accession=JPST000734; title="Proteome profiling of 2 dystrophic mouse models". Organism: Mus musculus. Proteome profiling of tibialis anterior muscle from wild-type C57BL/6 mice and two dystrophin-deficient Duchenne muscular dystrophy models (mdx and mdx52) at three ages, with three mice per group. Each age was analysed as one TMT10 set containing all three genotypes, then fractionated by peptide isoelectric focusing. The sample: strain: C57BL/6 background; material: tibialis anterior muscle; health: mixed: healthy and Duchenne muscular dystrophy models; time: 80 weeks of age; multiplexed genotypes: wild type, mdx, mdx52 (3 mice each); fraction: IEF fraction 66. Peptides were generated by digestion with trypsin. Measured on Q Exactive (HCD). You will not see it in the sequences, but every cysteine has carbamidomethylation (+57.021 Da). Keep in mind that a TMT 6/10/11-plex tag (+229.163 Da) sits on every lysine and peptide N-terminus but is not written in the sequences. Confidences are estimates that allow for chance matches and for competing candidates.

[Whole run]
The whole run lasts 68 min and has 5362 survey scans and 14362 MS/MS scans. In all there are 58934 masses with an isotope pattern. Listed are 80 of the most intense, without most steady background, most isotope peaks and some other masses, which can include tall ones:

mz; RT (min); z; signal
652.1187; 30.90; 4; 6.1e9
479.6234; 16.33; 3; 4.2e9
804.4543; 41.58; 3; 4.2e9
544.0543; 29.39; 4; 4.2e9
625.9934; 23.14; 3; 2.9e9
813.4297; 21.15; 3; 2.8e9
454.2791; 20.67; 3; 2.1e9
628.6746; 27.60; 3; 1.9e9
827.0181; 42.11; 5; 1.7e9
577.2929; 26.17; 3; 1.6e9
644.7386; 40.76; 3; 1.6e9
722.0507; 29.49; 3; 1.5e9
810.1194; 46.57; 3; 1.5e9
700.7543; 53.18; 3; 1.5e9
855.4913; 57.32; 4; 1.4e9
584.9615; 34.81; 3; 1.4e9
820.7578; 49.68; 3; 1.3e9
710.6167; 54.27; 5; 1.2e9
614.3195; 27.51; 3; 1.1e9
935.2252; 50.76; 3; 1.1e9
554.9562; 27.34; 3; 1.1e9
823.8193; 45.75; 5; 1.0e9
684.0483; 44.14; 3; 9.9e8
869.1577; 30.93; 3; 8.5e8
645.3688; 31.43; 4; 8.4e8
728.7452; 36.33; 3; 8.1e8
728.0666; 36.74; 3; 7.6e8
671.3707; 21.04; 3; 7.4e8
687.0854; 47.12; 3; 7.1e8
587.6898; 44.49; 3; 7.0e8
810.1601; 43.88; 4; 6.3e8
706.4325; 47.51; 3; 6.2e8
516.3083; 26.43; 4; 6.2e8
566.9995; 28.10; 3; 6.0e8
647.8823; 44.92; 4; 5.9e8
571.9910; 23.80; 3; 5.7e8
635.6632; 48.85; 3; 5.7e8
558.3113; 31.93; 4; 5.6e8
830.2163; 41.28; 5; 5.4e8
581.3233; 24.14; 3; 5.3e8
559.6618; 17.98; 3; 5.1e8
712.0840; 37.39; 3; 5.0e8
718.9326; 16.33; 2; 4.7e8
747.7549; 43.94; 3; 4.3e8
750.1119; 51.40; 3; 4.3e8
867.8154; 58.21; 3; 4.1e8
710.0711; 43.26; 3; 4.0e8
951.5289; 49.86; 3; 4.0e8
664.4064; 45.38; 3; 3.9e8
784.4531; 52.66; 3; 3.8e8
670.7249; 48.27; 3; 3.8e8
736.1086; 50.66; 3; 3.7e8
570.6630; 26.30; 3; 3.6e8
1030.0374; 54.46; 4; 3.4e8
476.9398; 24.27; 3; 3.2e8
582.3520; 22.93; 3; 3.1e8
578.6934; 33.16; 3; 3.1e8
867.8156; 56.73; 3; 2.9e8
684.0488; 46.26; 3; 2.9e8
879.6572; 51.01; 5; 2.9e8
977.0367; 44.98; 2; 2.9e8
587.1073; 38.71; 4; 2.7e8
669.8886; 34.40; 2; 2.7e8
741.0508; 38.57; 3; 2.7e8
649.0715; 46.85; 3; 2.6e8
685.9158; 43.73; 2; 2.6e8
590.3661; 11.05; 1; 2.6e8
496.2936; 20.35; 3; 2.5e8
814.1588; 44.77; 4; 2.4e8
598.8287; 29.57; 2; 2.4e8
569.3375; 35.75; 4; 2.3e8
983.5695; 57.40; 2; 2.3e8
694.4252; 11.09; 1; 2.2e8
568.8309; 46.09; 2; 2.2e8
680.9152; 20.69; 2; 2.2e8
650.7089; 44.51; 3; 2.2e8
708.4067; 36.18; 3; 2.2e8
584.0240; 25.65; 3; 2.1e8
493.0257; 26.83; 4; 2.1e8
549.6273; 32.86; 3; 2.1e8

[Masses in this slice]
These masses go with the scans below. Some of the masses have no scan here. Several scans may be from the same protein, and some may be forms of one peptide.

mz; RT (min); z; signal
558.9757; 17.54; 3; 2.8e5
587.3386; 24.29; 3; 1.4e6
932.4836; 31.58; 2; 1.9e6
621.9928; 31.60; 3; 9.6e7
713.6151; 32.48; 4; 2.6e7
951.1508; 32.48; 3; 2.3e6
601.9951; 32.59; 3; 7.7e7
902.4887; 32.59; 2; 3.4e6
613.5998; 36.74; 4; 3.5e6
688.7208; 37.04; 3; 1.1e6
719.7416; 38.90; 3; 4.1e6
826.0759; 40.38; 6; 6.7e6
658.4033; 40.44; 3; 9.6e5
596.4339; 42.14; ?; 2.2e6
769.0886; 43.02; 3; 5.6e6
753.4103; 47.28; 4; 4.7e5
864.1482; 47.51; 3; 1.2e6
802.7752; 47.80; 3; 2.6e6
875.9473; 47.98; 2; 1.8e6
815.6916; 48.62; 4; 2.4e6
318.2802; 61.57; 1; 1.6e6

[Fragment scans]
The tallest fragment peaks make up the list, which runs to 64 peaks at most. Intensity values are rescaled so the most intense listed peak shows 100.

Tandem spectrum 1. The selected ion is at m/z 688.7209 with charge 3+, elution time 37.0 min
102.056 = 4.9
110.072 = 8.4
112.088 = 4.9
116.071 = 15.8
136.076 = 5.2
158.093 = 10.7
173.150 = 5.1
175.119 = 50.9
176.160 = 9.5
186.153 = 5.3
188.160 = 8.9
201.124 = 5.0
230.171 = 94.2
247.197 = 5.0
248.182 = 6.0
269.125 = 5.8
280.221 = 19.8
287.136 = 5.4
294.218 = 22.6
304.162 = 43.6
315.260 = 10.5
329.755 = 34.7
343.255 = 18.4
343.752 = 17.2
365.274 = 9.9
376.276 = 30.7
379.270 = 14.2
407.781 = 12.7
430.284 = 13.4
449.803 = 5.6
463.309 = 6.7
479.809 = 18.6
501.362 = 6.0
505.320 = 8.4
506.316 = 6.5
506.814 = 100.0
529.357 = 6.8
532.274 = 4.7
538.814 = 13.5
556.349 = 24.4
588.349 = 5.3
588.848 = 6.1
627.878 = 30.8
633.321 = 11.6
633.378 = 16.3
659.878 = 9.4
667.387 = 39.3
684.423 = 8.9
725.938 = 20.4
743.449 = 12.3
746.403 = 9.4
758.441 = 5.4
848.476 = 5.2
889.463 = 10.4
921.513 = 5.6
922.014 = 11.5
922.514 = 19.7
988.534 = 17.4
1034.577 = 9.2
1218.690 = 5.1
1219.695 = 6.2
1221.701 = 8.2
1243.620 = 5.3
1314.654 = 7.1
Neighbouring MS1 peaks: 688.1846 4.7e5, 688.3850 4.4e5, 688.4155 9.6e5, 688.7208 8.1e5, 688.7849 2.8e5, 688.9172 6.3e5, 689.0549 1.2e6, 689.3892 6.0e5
Ion assignments:
m/z 102.056: Imm-E
m/z 112.088: Imm-R-NH3
m/z 158.093: y1-NH3+
m/z 175.119: y1+
m/z 230.171: tag ion
m/z 287.136: y2-NH3+
m/z 294.218: b1++
m/z 304.162: y2+
m/z 343.752: b2++
m/z 379.270: b3++
m/z 407.781: b4++
m/z 532.274: y4+
m/z 538.814: b6++
m/z 588.349: b7++
m/z 588.848: b7++ M+1
m/z 633.321: y5+
m/z 659.878: b8++
m/z 667.387: parent-CH4SO+++
m/z 746.403: y6+
m/z 889.463: y7+
m/z 988.534: y8+
m/z 1243.620: y11-CH4SO+
m/z 1314.654: y12-CH4SO+
Best hit: KVAGM[+15.9949]DVE[+14.0157]LTVEER
Estimated confidence: 0.90
From: 14-3-3 protein epsilon (Ywhae, P62259)

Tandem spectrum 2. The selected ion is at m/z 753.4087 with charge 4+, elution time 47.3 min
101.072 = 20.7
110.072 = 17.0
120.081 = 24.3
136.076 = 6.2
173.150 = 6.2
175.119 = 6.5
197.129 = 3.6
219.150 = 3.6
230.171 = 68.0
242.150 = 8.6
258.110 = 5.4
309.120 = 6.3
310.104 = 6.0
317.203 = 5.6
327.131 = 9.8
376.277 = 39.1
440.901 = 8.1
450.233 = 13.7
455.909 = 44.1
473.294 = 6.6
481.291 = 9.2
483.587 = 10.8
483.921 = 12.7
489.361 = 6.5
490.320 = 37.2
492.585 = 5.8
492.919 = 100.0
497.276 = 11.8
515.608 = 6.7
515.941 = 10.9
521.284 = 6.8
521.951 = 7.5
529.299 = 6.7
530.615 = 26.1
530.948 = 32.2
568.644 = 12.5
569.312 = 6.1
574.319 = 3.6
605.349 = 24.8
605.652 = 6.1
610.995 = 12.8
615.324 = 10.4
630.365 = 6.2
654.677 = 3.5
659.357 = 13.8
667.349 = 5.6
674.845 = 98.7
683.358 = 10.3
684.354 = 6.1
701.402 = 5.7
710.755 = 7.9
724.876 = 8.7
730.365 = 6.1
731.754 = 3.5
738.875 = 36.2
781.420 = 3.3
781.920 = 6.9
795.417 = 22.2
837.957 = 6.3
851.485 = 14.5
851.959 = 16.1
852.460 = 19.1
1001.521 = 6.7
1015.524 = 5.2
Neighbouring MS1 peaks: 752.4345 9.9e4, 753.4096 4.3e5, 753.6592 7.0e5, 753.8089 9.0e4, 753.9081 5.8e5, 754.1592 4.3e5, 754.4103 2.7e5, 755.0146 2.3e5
Ion assignments:
m/z 101.072: Imm-Q
m/z 110.072: Imm-H
m/z 120.081: Imm-F
m/z 230.171: tag ion
m/z 242.150: internal QL
m/z 258.110: internal QE
m/z 317.203: b1+
m/z 376.277: y1+
m/z 450.233: b10+++
m/z 473.294: y2-NH3+
m/z 490.320: y2+
m/z 492.919: b11+++
m/z 529.299: b7++
m/z 530.615: b12+++
m/z 530.948: b12+++ M+1
m/z 605.349: y3+
m/z 610.995: b14+++
m/z 659.357: b4+
m/z 674.845: b10++
m/z 730.365: b11-NH3++
m/z 738.875: b11++
m/z 795.417: b12++
m/z 851.485: y5+
m/z 851.959: b13++
m/z 852.460: b13++ M+1
Best hit: SNIDRLEGD[-18.0106]HQLLQESLVFDNK
Estimated confidence: 0.75
Not ruled out: other (0.25)
From: Alpha-actinin-3 (Actn3, O88990), if the peptide is right

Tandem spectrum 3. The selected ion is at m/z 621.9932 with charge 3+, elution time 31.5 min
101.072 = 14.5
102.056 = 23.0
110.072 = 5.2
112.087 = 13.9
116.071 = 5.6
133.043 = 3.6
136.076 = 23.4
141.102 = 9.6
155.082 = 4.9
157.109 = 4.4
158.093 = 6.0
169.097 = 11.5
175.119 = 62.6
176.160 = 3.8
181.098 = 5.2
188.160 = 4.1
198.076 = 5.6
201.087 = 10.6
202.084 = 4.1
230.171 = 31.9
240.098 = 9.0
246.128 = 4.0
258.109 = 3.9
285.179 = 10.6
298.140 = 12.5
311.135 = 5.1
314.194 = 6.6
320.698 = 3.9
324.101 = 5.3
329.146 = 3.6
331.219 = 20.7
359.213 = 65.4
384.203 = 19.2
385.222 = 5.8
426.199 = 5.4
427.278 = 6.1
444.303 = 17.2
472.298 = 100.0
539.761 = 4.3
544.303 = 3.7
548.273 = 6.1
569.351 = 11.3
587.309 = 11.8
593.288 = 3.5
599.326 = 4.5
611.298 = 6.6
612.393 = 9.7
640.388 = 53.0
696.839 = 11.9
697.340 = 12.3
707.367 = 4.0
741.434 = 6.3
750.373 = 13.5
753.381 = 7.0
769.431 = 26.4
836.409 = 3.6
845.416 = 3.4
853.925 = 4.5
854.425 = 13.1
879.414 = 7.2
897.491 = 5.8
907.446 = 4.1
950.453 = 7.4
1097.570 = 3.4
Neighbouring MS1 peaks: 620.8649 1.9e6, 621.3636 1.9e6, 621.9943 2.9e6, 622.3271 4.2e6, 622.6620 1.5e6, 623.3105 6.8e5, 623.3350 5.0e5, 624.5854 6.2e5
Ion assignments:
m/z 101.072: Imm-Q
m/z 102.056: Imm-E
m/z 112.087: Imm-R-NH3
m/z 133.043: Imm-C(cam)
m/z 136.076: Imm-Y
m/z 141.102: internal PA-CO
m/z 157.109: y1-H2O+
m/z 158.093: y1-NH3+
m/z 169.097: internal PA
m/z 175.119: y1+
m/z 201.087: internal AE
m/z 230.171: tag ion
m/z 240.098: internal EQ-H2O
m/z 258.109: internal EQ
m/z 298.140: internal PAE
m/z 311.135: internal AEQ-H2O
m/z 314.194: y2-NH3+
m/z 324.101: internal YC
m/z 329.146: internal AEQ
m/z 331.219: y2+
m/z 359.213: b1+
m/z 384.203: y5++
m/z 426.199: internal PAEQ
m/z 427.278: y3-NH3+
m/z 444.303: y3+
m/z 472.298: b2+
m/z 539.761: y8-NH3++
m/z 548.273: y8++
m/z 569.351: b3+
m/z 587.309: y4-NH3+
m/z 593.288: internal YCIR
m/z 612.393: a4+
m/z 640.388: b4+
m/z 696.839: y11++
m/z 697.340: y11++ M+1
m/z 741.434: a5+
m/z 750.373: y5-NH3+
m/z 753.381: y12++
m/z 769.431: b5+
m/z 879.414: y6-NH3+
m/z 897.491: b6+
m/z 950.453: y7-NH3+
m/z 1097.570: b8+
Best hit: ELPAEQAEYCIRR
Estimated confidence: 0.99
From: Alpha-actinin-3 (Actn3, O88990)

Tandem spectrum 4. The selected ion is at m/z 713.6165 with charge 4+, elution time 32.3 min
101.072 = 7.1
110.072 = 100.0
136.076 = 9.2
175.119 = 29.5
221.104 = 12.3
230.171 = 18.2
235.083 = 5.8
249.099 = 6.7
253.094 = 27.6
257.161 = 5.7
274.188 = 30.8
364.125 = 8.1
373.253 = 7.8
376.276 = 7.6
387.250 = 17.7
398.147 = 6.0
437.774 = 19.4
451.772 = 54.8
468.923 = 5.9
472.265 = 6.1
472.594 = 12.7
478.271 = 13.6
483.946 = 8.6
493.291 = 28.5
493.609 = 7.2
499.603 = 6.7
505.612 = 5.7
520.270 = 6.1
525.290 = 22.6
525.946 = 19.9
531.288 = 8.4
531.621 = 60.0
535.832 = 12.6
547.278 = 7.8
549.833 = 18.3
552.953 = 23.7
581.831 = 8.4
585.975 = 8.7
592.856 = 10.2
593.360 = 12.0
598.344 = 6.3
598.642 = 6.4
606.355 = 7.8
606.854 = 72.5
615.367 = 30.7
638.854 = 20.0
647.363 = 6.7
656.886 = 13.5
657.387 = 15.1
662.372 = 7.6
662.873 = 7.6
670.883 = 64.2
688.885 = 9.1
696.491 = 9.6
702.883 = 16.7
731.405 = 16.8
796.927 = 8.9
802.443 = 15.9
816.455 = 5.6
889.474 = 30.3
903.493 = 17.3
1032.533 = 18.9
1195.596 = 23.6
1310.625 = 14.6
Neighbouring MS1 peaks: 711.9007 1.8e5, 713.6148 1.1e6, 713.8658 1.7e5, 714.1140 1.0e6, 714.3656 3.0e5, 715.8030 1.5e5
Ion assignments:
m/z 101.072: Imm-Q
m/z 110.072: Imm-H
m/z 136.076: Imm-Y
m/z 175.119: y1+
m/z 230.171: tag ion
m/z 253.094: internal HD
m/z 257.161: y2-NH3+
m/z 274.188: y2+
m/z 387.250: b3++
m/z 451.772: b4++
m/z 525.290: b5++
m/z 531.288: y4+
m/z 552.953: b10+++
m/z 581.831: b6++
m/z 638.854: b7++
m/z 702.883: b8++
m/z 731.405: y6+
m/z 802.443: y7+
m/z 889.474: y8+
m/z 1032.533: y9+
m/z 1195.596: y10+
m/z 1310.625: y11+
Best hit: GKEEM[+15.9949]LNQHDYE[+14.0157]SASLQEVR
Estimated confidence: 0.85
Not ruled out: other (0.15)
From: Alpha-actinin-3 (Actn3, O88990)

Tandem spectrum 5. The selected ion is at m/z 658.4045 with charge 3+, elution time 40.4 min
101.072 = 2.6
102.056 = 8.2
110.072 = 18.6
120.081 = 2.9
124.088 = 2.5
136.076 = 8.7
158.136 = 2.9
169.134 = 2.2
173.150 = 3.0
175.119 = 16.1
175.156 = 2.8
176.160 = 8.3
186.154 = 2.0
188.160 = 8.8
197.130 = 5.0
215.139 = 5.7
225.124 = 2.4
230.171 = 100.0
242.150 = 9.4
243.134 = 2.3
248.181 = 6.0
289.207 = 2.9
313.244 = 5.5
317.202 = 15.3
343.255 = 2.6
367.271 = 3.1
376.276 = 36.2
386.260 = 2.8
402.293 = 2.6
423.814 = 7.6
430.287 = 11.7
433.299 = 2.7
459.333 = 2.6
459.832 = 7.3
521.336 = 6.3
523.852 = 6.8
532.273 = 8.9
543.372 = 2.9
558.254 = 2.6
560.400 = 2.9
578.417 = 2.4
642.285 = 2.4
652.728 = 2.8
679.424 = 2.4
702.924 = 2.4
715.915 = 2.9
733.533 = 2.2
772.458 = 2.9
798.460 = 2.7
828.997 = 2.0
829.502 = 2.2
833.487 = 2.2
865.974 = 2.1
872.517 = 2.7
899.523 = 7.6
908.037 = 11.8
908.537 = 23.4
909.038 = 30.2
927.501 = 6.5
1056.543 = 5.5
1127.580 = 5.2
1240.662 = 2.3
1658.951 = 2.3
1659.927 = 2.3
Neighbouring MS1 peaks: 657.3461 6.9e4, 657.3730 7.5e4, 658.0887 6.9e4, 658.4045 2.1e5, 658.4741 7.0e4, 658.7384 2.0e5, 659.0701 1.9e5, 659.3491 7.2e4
Ion assignments:
m/z 102.056: Imm-E
m/z 230.171: tag ion
m/z 289.207: a1+
m/z 317.202: b1+
m/z 367.271: y2++
m/z 376.276: y1+
m/z 402.293: a2+
m/z 423.814: y3++
m/z 430.287: b2+
m/z 459.333: y4++
m/z 523.852: y5++
m/z 543.372: b3+
m/z 652.728: parent-NH3+++
m/z 715.915: y9++
m/z 733.533: y2+
m/z 772.458: y10++
m/z 798.460: b6+
m/z 828.997: y11++
m/z 829.502: y11++ M+1
m/z 927.501: b7+
m/z 1056.543: b8+
m/z 1127.580: b9+
m/z 1240.662: b10+
Best hit: SLLD[-18.0106]ASEEAIKK
Estimated confidence: 0.65
Not ruled out: SLLDAS[-18.0106]EEAIKK (0.15); SLLDASE[-18.0106]EAIKK (0.05)
Positional isomers that this scan does not fully resolve.
From: Vinculin (Vcl, Q64727)

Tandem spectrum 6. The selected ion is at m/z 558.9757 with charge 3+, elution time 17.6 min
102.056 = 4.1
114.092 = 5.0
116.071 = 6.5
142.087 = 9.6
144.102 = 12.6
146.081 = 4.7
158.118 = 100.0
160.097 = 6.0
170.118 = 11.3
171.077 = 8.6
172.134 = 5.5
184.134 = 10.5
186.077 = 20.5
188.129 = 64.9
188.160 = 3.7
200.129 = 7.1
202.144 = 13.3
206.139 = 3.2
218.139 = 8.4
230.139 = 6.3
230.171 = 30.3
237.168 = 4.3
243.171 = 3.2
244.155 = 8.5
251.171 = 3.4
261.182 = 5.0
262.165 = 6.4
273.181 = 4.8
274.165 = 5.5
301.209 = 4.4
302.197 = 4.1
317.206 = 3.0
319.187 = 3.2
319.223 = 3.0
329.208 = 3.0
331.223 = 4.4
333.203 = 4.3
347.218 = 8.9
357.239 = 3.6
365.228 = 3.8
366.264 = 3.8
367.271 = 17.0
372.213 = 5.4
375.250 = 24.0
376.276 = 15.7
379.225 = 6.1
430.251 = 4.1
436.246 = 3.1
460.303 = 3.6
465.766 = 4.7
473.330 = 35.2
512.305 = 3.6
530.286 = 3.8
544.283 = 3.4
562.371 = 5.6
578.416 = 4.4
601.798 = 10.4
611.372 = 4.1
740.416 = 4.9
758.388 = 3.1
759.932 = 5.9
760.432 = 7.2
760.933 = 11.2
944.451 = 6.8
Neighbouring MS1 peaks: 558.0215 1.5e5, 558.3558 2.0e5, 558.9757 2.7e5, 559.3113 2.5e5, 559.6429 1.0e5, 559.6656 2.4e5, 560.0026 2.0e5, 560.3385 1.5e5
Ion assignments:
m/z 102.056: Imm-E
m/z 230.171: tag ion
m/z 237.168: y2++
m/z 376.276: y1+
m/z 379.225: b4++
m/z 436.246: b5++
m/z 473.330: y2+
m/z 512.305: b2-NH3+
m/z 544.283: b7++
m/z 601.798: b8++
m/z 611.372: b3-NH3+
m/z 740.416: b4-NH3+
Best hit: RE[+14.0157]VENSEDPK
Estimated confidence: 0.35
Not ruled out: other (0.65)
From: Vinculin (Vcl, Q64727), if the peptide is right

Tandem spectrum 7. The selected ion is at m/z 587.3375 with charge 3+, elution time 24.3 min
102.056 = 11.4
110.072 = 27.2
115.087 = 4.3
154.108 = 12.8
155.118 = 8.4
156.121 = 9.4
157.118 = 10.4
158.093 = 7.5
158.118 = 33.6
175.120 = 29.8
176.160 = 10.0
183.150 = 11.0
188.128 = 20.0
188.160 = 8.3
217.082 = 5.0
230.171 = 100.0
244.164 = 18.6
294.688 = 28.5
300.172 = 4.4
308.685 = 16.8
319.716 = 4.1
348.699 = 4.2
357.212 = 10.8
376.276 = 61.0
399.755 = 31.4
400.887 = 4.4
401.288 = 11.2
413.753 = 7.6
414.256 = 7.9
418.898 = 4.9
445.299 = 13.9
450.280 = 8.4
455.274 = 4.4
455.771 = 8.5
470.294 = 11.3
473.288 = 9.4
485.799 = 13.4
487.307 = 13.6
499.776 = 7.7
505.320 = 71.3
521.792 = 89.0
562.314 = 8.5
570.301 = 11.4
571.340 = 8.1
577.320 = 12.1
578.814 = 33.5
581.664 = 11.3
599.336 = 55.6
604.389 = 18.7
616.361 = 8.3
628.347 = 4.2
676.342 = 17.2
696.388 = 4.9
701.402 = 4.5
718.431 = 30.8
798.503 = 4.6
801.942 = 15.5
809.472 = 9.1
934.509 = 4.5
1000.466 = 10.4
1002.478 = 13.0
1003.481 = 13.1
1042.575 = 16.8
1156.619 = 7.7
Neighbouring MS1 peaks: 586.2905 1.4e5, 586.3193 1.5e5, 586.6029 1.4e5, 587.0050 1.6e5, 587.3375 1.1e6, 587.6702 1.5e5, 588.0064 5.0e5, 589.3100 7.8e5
Ion assignments:
m/z 102.056: Imm-E
m/z 217.082: internal TD
m/z 230.171: tag ion
m/z 244.164: b2++
m/z 300.172: b3-NH3++
m/z 308.685: b3++
m/z 348.699: b4-NH3++
m/z 357.212: b4++
m/z 376.276: y1+
m/z 413.753: b5++
m/z 414.256: b5++ M+1
m/z 455.274: b6-H2O++
m/z 470.294: b2-NH3+
m/z 487.307: y2-H2O+
m/z 505.320: y2+
m/z 521.792: b7++
m/z 570.301: b8-NH3++
m/z 578.814: b8++
m/z 581.664: parent-NH3+++
m/z 599.336: b3-NH3+
m/z 604.389: y3+
m/z 616.361: b3+
m/z 628.347: b9++
m/z 696.388: b4-NH3+
m/z 701.402: y4-NH3+
m/z 718.431: y4+
m/z 809.472: b5-NH3+
m/z 934.509: y6+
m/z 1042.575: b7+
m/z 1156.619: b8+
Best hit: TREPITDNVEK
Estimated confidence: 0.99
From: ATPase MORC2A (Morc2a, Q69ZX6)

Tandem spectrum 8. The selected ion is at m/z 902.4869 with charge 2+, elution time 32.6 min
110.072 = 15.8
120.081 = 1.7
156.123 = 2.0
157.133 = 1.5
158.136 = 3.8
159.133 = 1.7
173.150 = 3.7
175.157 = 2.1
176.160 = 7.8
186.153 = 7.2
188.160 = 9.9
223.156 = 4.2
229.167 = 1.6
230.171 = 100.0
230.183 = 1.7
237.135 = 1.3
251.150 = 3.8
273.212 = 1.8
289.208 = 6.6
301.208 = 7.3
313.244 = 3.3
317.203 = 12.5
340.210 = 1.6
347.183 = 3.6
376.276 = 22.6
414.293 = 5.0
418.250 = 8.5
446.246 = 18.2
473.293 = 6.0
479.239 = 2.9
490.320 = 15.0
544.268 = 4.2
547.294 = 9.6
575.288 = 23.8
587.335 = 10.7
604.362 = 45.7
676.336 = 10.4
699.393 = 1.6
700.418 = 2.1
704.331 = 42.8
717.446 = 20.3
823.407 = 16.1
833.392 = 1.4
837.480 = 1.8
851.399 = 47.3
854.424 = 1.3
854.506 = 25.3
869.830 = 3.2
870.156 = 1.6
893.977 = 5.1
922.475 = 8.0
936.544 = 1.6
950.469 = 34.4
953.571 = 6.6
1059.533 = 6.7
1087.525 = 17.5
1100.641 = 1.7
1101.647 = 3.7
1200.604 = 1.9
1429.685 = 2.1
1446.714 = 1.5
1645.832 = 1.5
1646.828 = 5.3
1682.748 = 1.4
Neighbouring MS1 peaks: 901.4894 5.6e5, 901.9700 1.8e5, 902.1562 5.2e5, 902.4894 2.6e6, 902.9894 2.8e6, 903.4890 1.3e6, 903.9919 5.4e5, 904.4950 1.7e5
Ion assignments:
m/z 110.072: Imm-H
m/z 120.081: Imm-F
m/z 223.156: internal HI-CO
m/z 230.171: tag ion
m/z 237.135: internal VH
m/z 251.150: internal HI
m/z 289.208: a1+
m/z 317.203: b1+
m/z 376.276: y1+
m/z 418.250: a2+
m/z 446.246: b2+
m/z 473.293: y2-NH3+
m/z 479.239: internal HINN
m/z 490.320: y2+
m/z 544.268: b7++
m/z 547.294: a3+
m/z 575.288: b3+
m/z 587.335: y3-NH3+
m/z 604.362: y3+
m/z 676.336: a4+
m/z 700.418: y4-NH3+
m/z 704.331: b4+
m/z 717.446: y4+
m/z 823.407: a5+
m/z 833.392: b5-H2O+
m/z 837.480: y5-NH3+
m/z 851.399: b5+
m/z 854.506: y5+
m/z 893.977: parent-NH3++
m/z 922.475: a6+
m/z 936.544: y6-NH3+
m/z 950.469: b6+
m/z 953.571: y6+
m/z 1059.533: a7+
m/z 1087.525: b7+
m/z 1100.641: y7+
m/z 1200.604: b8+
Best hit: SEEEFVHINNK
Estimated confidence: 0.99
From: Lysine--tRNA ligase (Kars1, Q99MN1)

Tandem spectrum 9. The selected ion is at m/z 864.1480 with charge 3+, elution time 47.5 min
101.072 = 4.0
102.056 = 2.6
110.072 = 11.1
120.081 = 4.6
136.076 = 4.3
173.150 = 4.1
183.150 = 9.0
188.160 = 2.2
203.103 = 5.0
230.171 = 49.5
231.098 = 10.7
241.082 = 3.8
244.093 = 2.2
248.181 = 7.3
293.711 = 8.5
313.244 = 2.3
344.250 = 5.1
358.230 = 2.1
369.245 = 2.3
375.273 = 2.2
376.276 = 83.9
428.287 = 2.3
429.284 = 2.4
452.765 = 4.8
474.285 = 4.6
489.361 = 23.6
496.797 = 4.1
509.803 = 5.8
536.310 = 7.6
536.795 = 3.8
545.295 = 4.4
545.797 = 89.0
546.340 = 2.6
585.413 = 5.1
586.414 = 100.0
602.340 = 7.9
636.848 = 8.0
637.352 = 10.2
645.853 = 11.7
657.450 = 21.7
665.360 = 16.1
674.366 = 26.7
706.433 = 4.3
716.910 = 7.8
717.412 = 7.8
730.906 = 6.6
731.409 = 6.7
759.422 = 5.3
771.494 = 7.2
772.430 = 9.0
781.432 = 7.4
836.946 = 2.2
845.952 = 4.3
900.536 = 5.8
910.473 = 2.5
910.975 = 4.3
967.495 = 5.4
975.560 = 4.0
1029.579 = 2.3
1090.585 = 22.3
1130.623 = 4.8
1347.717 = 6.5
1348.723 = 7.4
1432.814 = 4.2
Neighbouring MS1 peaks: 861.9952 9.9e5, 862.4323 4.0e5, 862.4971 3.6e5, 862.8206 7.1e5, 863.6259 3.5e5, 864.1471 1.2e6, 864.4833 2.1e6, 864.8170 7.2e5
Ion assignments:
m/z 102.056: Imm-E
m/z 120.081: Imm-F
m/z 203.103: internal TE-CO
m/z 230.171: tag ion
m/z 231.098: internal TE
m/z 244.093: internal EN
m/z 293.711: y3++
m/z 376.276: y1+
m/z 452.765: b6++
m/z 489.361: y2+
m/z 536.795: b8-H2O++
m/z 545.797: b8++
m/z 586.414: y3+
m/z 602.340: b9++
m/z 636.848: b10-H2O++
m/z 637.352: b10-H2O++ M+1
m/z 645.853: b10++
m/z 657.450: y4+
m/z 665.360: b11-H2O++
m/z 674.366: b11++
m/z 730.906: b12++
m/z 731.409: b12++ M+1
m/z 771.494: y5+
m/z 772.430: b13-H2O++
m/z 781.432: b13++
m/z 836.946: b14-H2O++
m/z 845.952: b14++
m/z 900.536: y6+
m/z 910.473: b15++
m/z 910.975: b15++ M+1
m/z 967.495: b16++
m/z 975.560: b7+
m/z 1029.579: y7+
m/z 1090.585: b8+
m/z 1130.623: y8+
m/z 1347.717: b11+
m/z 1348.723: b11+ M+1
Best hit: RIFNSGADLSGITEENAPLK
Estimated confidence: 0.99
From: Alpha-1-antitrypsin 1-5 (Serpina1e, Q00898)

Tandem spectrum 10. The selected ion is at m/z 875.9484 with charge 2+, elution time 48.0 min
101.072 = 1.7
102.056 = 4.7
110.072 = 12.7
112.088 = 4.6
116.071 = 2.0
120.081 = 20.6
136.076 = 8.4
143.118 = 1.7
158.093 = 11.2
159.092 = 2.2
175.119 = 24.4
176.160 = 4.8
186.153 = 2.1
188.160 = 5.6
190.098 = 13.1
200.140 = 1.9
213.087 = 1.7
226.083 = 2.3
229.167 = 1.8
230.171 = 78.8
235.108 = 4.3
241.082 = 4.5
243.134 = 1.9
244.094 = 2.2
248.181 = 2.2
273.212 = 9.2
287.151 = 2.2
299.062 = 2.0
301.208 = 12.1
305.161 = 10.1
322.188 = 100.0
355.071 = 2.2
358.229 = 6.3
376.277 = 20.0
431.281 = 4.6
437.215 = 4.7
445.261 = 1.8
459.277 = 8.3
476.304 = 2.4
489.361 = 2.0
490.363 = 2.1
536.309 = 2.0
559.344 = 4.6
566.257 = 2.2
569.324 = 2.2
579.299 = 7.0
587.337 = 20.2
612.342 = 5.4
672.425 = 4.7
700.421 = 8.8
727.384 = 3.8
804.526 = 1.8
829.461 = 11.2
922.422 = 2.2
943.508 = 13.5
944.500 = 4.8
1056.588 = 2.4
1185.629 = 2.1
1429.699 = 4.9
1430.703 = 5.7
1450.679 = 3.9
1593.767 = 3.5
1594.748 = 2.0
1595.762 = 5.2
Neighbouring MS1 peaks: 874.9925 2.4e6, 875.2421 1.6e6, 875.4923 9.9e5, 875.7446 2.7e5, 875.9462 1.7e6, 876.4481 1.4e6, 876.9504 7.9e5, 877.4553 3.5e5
Ion assignments:
m/z 101.072: Imm-Q
m/z 102.056: Imm-E
m/z 112.088: Imm-R-NH3
m/z 120.081: Imm-F
m/z 158.093: y1-NH3+
m/z 175.119: y1+
m/z 226.083: internal EN-H2O
m/z 230.171: tag ion
m/z 243.134: internal IE
m/z 244.094: internal EN
m/z 273.212: a1+
m/z 301.208: b1+
m/z 305.161: y2-NH3+
m/z 322.188: y2+
m/z 358.229: b2+
m/z 431.281: a3+
m/z 437.215: y3+
m/z 459.277: b3+
m/z 559.344: a4+
m/z 566.257: y4+
m/z 569.324: b4-H2O+
m/z 587.337: b4+
m/z 672.425: a5+
m/z 700.421: b5+
m/z 829.461: b6+
m/z 922.422: y7+
m/z 943.508: b7+
m/z 1056.588: b8+
m/z 1185.629: b9+
m/z 1429.699: b11+
m/z 1430.703: b11+ M+1
m/z 1450.679: y12+
Best hit: AGTQIENIEEDFR
Estimated confidence: 0.99
From: Alpha-actinin-3 (Actn3, O88990) (or a close relative)

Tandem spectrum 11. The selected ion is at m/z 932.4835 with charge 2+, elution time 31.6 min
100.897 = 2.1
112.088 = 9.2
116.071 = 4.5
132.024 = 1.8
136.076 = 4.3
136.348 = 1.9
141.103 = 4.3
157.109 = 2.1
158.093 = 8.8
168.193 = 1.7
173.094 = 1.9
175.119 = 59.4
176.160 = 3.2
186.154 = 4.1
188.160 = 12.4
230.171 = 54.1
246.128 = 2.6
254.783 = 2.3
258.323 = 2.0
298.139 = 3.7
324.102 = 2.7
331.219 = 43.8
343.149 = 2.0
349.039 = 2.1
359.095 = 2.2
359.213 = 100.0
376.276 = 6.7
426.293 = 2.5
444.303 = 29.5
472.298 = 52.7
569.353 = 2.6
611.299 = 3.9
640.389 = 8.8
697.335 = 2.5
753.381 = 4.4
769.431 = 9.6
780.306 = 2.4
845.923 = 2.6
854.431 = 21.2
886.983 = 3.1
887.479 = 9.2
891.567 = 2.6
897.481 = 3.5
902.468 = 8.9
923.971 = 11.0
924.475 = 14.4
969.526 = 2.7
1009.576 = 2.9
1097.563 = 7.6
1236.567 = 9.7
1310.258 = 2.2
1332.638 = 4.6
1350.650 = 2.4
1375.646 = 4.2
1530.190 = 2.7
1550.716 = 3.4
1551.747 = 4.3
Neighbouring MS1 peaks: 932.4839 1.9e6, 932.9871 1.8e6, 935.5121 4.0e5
The same neutral mass as scan 3, at another charge and at about the same time. The peaks in common include scan 3's b4+, b5+, b6+, b8+, y1+, y2+, y3+ and y12++.
Ion assignments:
m/z 112.088: Imm-R-NH3
m/z 136.076: Imm-Y
m/z 157.109: y1-H2O+
m/z 158.093: y1-NH3+
m/z 175.119: y1+
m/z 230.171: tag ion
m/z 298.139: internal PAE
m/z 324.102: internal YC
m/z 331.219: y2+
m/z 359.213: b1+
m/z 426.293: y3-H2O+
m/z 444.303: y3+
m/z 472.298: b2+
m/z 569.353: b3+
m/z 640.389: b4+
m/z 753.381: y12++
m/z 769.431: b5+
m/z 897.481: b6+
m/z 923.971: parent-NH3++
m/z 924.475: parent-NH3++ M+1
m/z 1097.563: b8+
m/z 1375.646: y11-NH3+
Best hit: ELPAEQAEYCIRR
Estimated confidence: 0.99
From: Alpha-actinin-3 (Actn3, O88990)

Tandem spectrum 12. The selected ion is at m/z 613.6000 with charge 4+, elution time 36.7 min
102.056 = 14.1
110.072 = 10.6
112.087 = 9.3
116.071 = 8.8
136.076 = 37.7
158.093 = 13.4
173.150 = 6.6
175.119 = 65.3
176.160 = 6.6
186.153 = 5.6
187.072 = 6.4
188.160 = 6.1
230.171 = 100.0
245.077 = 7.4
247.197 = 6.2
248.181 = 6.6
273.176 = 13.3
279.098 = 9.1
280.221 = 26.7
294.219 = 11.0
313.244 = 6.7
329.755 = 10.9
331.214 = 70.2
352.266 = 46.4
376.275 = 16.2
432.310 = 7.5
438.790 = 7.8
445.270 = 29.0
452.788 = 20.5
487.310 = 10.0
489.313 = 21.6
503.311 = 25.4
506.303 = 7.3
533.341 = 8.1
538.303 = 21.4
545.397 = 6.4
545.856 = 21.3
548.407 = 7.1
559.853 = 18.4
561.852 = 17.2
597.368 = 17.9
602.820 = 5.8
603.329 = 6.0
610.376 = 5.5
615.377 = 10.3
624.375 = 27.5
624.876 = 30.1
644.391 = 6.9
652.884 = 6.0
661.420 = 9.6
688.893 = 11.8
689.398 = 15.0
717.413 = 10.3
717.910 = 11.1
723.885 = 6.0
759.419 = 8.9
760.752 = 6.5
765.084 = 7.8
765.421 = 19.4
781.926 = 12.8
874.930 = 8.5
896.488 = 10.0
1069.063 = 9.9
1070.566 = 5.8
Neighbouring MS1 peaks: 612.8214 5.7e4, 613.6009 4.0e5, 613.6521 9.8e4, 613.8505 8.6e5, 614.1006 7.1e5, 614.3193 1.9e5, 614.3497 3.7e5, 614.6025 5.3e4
Ion assignments: nothing assigned
Best hit: unknown

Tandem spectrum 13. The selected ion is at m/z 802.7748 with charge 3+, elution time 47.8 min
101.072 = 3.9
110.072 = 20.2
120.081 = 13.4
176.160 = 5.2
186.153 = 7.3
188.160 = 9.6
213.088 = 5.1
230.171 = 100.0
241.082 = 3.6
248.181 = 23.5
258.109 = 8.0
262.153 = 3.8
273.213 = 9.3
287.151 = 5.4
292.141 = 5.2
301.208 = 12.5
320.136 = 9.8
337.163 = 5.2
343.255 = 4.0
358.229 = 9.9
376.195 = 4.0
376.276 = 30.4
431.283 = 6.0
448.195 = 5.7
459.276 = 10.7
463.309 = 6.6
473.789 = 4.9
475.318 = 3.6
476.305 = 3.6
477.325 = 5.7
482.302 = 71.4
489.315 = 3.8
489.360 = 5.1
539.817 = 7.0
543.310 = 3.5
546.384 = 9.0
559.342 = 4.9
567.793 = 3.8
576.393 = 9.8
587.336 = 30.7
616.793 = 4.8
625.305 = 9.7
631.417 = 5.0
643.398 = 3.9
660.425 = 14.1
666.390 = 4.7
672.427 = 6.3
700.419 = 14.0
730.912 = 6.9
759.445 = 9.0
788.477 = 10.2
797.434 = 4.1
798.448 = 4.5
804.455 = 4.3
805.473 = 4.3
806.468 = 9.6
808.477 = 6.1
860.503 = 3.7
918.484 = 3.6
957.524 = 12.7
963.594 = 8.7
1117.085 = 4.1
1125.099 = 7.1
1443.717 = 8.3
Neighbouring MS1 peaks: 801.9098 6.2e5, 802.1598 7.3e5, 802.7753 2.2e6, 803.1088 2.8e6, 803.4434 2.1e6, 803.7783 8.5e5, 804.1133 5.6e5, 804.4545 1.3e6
Compared with scan 10, this peptide measures about 655.42 Da heavier. Shared peaks include scan 10's b1+, b2+, b3+, b4+ and b5+.
Ion assignments:
m/z 101.072: Imm-Q
m/z 120.081: Imm-F
m/z 230.171: tag ion
m/z 258.109: internal E[+14.0157]N
m/z 273.213: a1+
m/z 301.208: b1+
m/z 358.229: b2+
m/z 376.276: y1+
m/z 431.283: a3+
m/z 459.276: b3+
m/z 473.789: y6-NH3++
m/z 482.302: y6++
m/z 489.360: y2+
m/z 539.817: y7++
m/z 546.384: y3+
m/z 559.342: a4+
m/z 587.336: b4+
m/z 643.398: y4-NH3+
m/z 660.425: y4+
m/z 672.427: a5+
m/z 700.419: b5+
m/z 957.524: b7+
m/z 963.594: y6+
m/z 1443.717: b11+
Best hit: AGTQIE[+14.0157]NIEEDFRNGLK
Estimated confidence: 0.85
Not ruled out: other (0.15)
From: Alpha-actinin-3 (Actn3, O88990) (or a close relative)

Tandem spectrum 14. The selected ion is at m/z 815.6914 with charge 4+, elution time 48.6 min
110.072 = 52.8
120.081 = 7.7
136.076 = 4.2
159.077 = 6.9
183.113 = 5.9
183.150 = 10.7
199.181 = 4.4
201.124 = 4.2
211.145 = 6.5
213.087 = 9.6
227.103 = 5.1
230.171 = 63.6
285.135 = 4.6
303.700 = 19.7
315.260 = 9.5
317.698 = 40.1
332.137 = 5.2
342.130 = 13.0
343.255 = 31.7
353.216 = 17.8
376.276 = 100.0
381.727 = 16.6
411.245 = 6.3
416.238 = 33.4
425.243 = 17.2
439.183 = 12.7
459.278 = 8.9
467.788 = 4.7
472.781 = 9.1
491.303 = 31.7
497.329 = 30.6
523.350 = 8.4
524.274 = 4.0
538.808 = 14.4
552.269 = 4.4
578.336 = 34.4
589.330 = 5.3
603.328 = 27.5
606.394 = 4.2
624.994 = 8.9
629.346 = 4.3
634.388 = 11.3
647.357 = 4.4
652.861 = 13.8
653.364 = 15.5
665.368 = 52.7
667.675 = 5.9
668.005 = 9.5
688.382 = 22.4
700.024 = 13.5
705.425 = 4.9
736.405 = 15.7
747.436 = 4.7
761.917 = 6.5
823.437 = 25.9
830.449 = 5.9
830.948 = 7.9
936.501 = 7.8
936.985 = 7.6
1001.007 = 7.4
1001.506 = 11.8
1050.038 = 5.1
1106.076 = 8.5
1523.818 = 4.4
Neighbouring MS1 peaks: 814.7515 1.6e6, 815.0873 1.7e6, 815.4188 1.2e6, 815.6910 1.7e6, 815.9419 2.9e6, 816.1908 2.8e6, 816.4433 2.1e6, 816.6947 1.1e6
Ion assignments:
m/z 110.072: Imm-H
m/z 120.081: Imm-F
m/z 159.077: internal SA
m/z 183.113: internal SI-H2O
m/z 183.150: internal PI-CO
m/z 201.124: internal SI
m/z 211.145: internal PI
m/z 213.087: internal PD
m/z 227.103: internal EP
m/z 230.171: tag ion
m/z 285.135: internal FH
m/z 315.260: a1+
m/z 317.698: b4++
m/z 342.130: internal PDE
m/z 343.255: b1+
m/z 353.216: b5++
m/z 376.276: y1+
m/z 381.727: b6++
m/z 416.238: b7-H2O++
m/z 425.243: b7++
m/z 439.183: internal PDEP
m/z 472.781: b8-H2O++
m/z 491.303: y2+
m/z 497.329: b3+
m/z 538.808: b9++
m/z 552.269: internal PDEPI
m/z 578.336: y3+
m/z 603.328: b10++
m/z 606.394: a4+
m/z 634.388: b4+
m/z 647.357: y4-H2O+
m/z 652.861: b11++
m/z 653.364: b11++ M+1
m/z 665.368: y4+
m/z 667.675: b17+++
m/z 668.005: b17+++ M+1
m/z 688.382: b12++
m/z 700.024: b18+++
m/z 705.425: b5+
m/z 736.405: y5+
m/z 761.917: b13++
m/z 823.437: y6+
m/z 830.449: b14++
m/z 830.948: b14++ M+1
m/z 1001.007: b17++
m/z 1001.506: b17++ M+1
m/z 1106.076: b19++
Best hit: LPGHAGSINEVAFHPDEPIILSASSDK
Estimated confidence: 0.99
From: U5 small nuclear ribonucleoprotein 40 kDa protein (Snrnp40, Q6PE01)

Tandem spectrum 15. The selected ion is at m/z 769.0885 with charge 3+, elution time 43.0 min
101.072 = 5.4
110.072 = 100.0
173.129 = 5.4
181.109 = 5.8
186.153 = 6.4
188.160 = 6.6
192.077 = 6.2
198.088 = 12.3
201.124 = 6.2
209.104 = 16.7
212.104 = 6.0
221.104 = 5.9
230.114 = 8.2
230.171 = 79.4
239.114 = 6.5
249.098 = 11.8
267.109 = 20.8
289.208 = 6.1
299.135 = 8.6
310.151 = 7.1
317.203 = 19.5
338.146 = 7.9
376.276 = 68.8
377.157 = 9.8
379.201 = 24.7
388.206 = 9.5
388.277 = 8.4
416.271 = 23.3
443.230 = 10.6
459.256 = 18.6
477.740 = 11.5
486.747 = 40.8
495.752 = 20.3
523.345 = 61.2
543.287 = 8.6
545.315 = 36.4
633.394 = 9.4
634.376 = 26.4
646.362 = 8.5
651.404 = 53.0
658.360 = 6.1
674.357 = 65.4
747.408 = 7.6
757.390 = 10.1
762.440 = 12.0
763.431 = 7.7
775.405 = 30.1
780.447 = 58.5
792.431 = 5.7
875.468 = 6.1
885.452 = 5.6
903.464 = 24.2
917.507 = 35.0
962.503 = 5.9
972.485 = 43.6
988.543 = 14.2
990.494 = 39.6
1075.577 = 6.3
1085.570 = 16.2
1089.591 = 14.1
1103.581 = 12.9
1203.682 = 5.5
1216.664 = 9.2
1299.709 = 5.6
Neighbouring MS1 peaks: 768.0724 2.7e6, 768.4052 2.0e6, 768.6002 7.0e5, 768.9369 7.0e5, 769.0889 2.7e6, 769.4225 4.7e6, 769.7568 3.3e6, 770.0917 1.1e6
Ion assignments:
m/z 101.072: Imm-Q
m/z 110.072: Imm-H
m/z 173.129: internal SL-CO
m/z 181.109: internal AH-CO
m/z 201.124: internal SL
m/z 209.104: internal AH
m/z 212.104: internal TQ-H2O
m/z 230.114: internal TQ
m/z 230.171: tag ion
m/z 239.114: internal HE-CO
m/z 249.098: internal HE-H2O
m/z 267.109: internal HE
m/z 289.208: a1+
m/z 310.151: internal TAH
m/z 317.203: b1+
m/z 338.146: internal AHE
m/z 376.276: y1+
m/z 388.277: a2+
m/z 416.271: b2+
m/z 459.256: y5++
m/z 523.345: y2+
m/z 545.315: b3+
m/z 633.394: y3-H2O+
m/z 634.376: y3-NH3+
m/z 646.362: a4+
m/z 651.404: y3+
m/z 674.357: b4+
m/z 747.408: a5+
m/z 757.390: b5-H2O+
m/z 762.440: y4-H2O+
m/z 775.405: b5+
m/z 780.447: y4+
m/z 875.468: a6+
m/z 885.452: b6-H2O+
m/z 903.464: b6+
m/z 917.507: y5+
m/z 962.503: a7+
m/z 972.485: b7-H2O+
m/z 988.543: y6+
m/z 990.494: b7+
m/z 1085.570: b8-H2O+
m/z 1089.591: y7+
m/z 1103.581: b8+
m/z 1216.664: b9+
m/z 1299.709: b10-H2O+
Best hit: SVEETQSLLTAHEQFK
Estimated confidence: 0.99
From: Alpha-actinin-3 (Actn3, O88990)

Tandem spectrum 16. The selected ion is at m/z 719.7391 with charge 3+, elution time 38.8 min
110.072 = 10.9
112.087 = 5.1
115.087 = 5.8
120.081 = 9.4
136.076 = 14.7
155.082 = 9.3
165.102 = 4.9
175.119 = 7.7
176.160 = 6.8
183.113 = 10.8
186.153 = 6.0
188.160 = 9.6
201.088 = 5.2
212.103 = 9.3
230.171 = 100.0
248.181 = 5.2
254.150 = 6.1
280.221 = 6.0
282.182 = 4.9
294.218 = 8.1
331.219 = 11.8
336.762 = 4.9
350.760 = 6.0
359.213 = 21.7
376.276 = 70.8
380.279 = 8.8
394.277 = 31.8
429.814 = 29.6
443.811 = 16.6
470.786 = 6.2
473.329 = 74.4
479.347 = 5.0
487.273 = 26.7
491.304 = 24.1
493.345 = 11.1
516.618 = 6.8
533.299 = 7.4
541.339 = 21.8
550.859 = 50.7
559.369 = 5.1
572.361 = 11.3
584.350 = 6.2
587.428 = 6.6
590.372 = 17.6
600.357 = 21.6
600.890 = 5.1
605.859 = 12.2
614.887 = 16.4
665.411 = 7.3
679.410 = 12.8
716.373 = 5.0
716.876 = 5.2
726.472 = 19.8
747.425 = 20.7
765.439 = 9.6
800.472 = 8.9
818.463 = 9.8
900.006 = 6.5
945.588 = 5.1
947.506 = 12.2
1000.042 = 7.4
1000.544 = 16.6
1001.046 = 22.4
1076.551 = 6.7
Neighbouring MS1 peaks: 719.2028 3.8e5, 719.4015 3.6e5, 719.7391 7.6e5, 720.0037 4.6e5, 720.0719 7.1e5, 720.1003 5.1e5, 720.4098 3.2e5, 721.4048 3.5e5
Ion assignments:
m/z 112.087: Imm-R-NH3
m/z 120.081: Imm-F
m/z 230.171: tag ion
m/z 254.150: internal PGV
m/z 331.219: a1+
m/z 359.213: b1+
m/z 376.276: y1+
m/z 473.329: y2+
m/z 487.273: b2+
m/z 541.339: y9++
m/z 572.361: a3+
m/z 600.357: b3+
m/z 605.859: y10++
m/z 716.373: b11++
m/z 716.876: b11++ M+1
m/z 726.472: y5+
m/z 747.425: b4+
m/z 818.463: b5+
m/z 900.006: y15++
m/z 947.506: b6+
m/z 1076.551: b7+
Best hit: EQLFAEEAGARPGVPK
Estimated confidence: 0.90
From: von Willebrand factor A domain-containing protein 1 (Vwa1, Q8R2Z5)

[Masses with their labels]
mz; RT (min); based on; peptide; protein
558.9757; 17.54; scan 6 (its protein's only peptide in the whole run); RE[+14.0157]VENSEDPK (only a guess); Vcl, if the peptide is right (rests on one peptide)
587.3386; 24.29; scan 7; TREPITDNVEK; Morc2a
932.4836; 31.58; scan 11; ELPAEQAEYCIRR; Actn3
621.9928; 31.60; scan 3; ELPAEQAEYCIRR; Actn3
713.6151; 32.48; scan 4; GKEEM[+15.9949]LNQHDYE[+14.0157]SASLQEVR; Actn3
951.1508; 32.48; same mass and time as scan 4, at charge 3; GKEEM[+15.9949]LNQHDYE[+14.0157]SASLQEVR; Actn3
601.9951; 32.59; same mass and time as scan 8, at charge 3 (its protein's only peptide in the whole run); SEEEFVHINNK; Kars1 (rests on one peptide)
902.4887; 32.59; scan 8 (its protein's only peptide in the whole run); SEEEFVHINNK; Kars1 (rests on one peptide)
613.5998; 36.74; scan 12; unknown; -
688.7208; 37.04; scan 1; KVAGM[+15.9949]DVE[+14.0157]LTVEER; Ywhae
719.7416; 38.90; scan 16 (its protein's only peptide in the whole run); EQLFAEEAGARPGVPK; Vwa1 (rests on one peptide)
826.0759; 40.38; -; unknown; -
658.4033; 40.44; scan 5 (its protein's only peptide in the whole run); SLLD[-18.0106]ASEEAIKK (site uncertain); Vcl (rests on one peptide)
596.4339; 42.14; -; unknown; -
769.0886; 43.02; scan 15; SVEETQSLLTAHEQFK; Actn3
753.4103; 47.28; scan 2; SNIDRLEGD[-18.0106]HQLLQESLVFDNK (uncertain); Actn3, if the peptide is right
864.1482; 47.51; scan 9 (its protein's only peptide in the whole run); RIFNSGADLSGITEENAPLK; Serpina1e (rests on one peptide)
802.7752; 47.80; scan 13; AGTQIE[+14.0157]NIEEDFRNGLK; Actn3 (or a close relative)
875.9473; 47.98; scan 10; AGTQIENIEEDFR; Actn3 (or a close relative)
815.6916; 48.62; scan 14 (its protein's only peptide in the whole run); LPGHAGSINEVAFHPDEPIILSASSDK; Snrnp40 (rests on one peptide)
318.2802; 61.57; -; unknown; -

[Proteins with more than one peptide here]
- Scans 3, 4, 10, 11, 13 and 15: 5 peptides of Alpha-actinin-3 (Actn3, O88990). These scans cover residues 61-77, 425-444, 553-568 and 859-871 of its 900 residues. 2 of the peptides could also come from a close relative. Scan 2 may belong here too.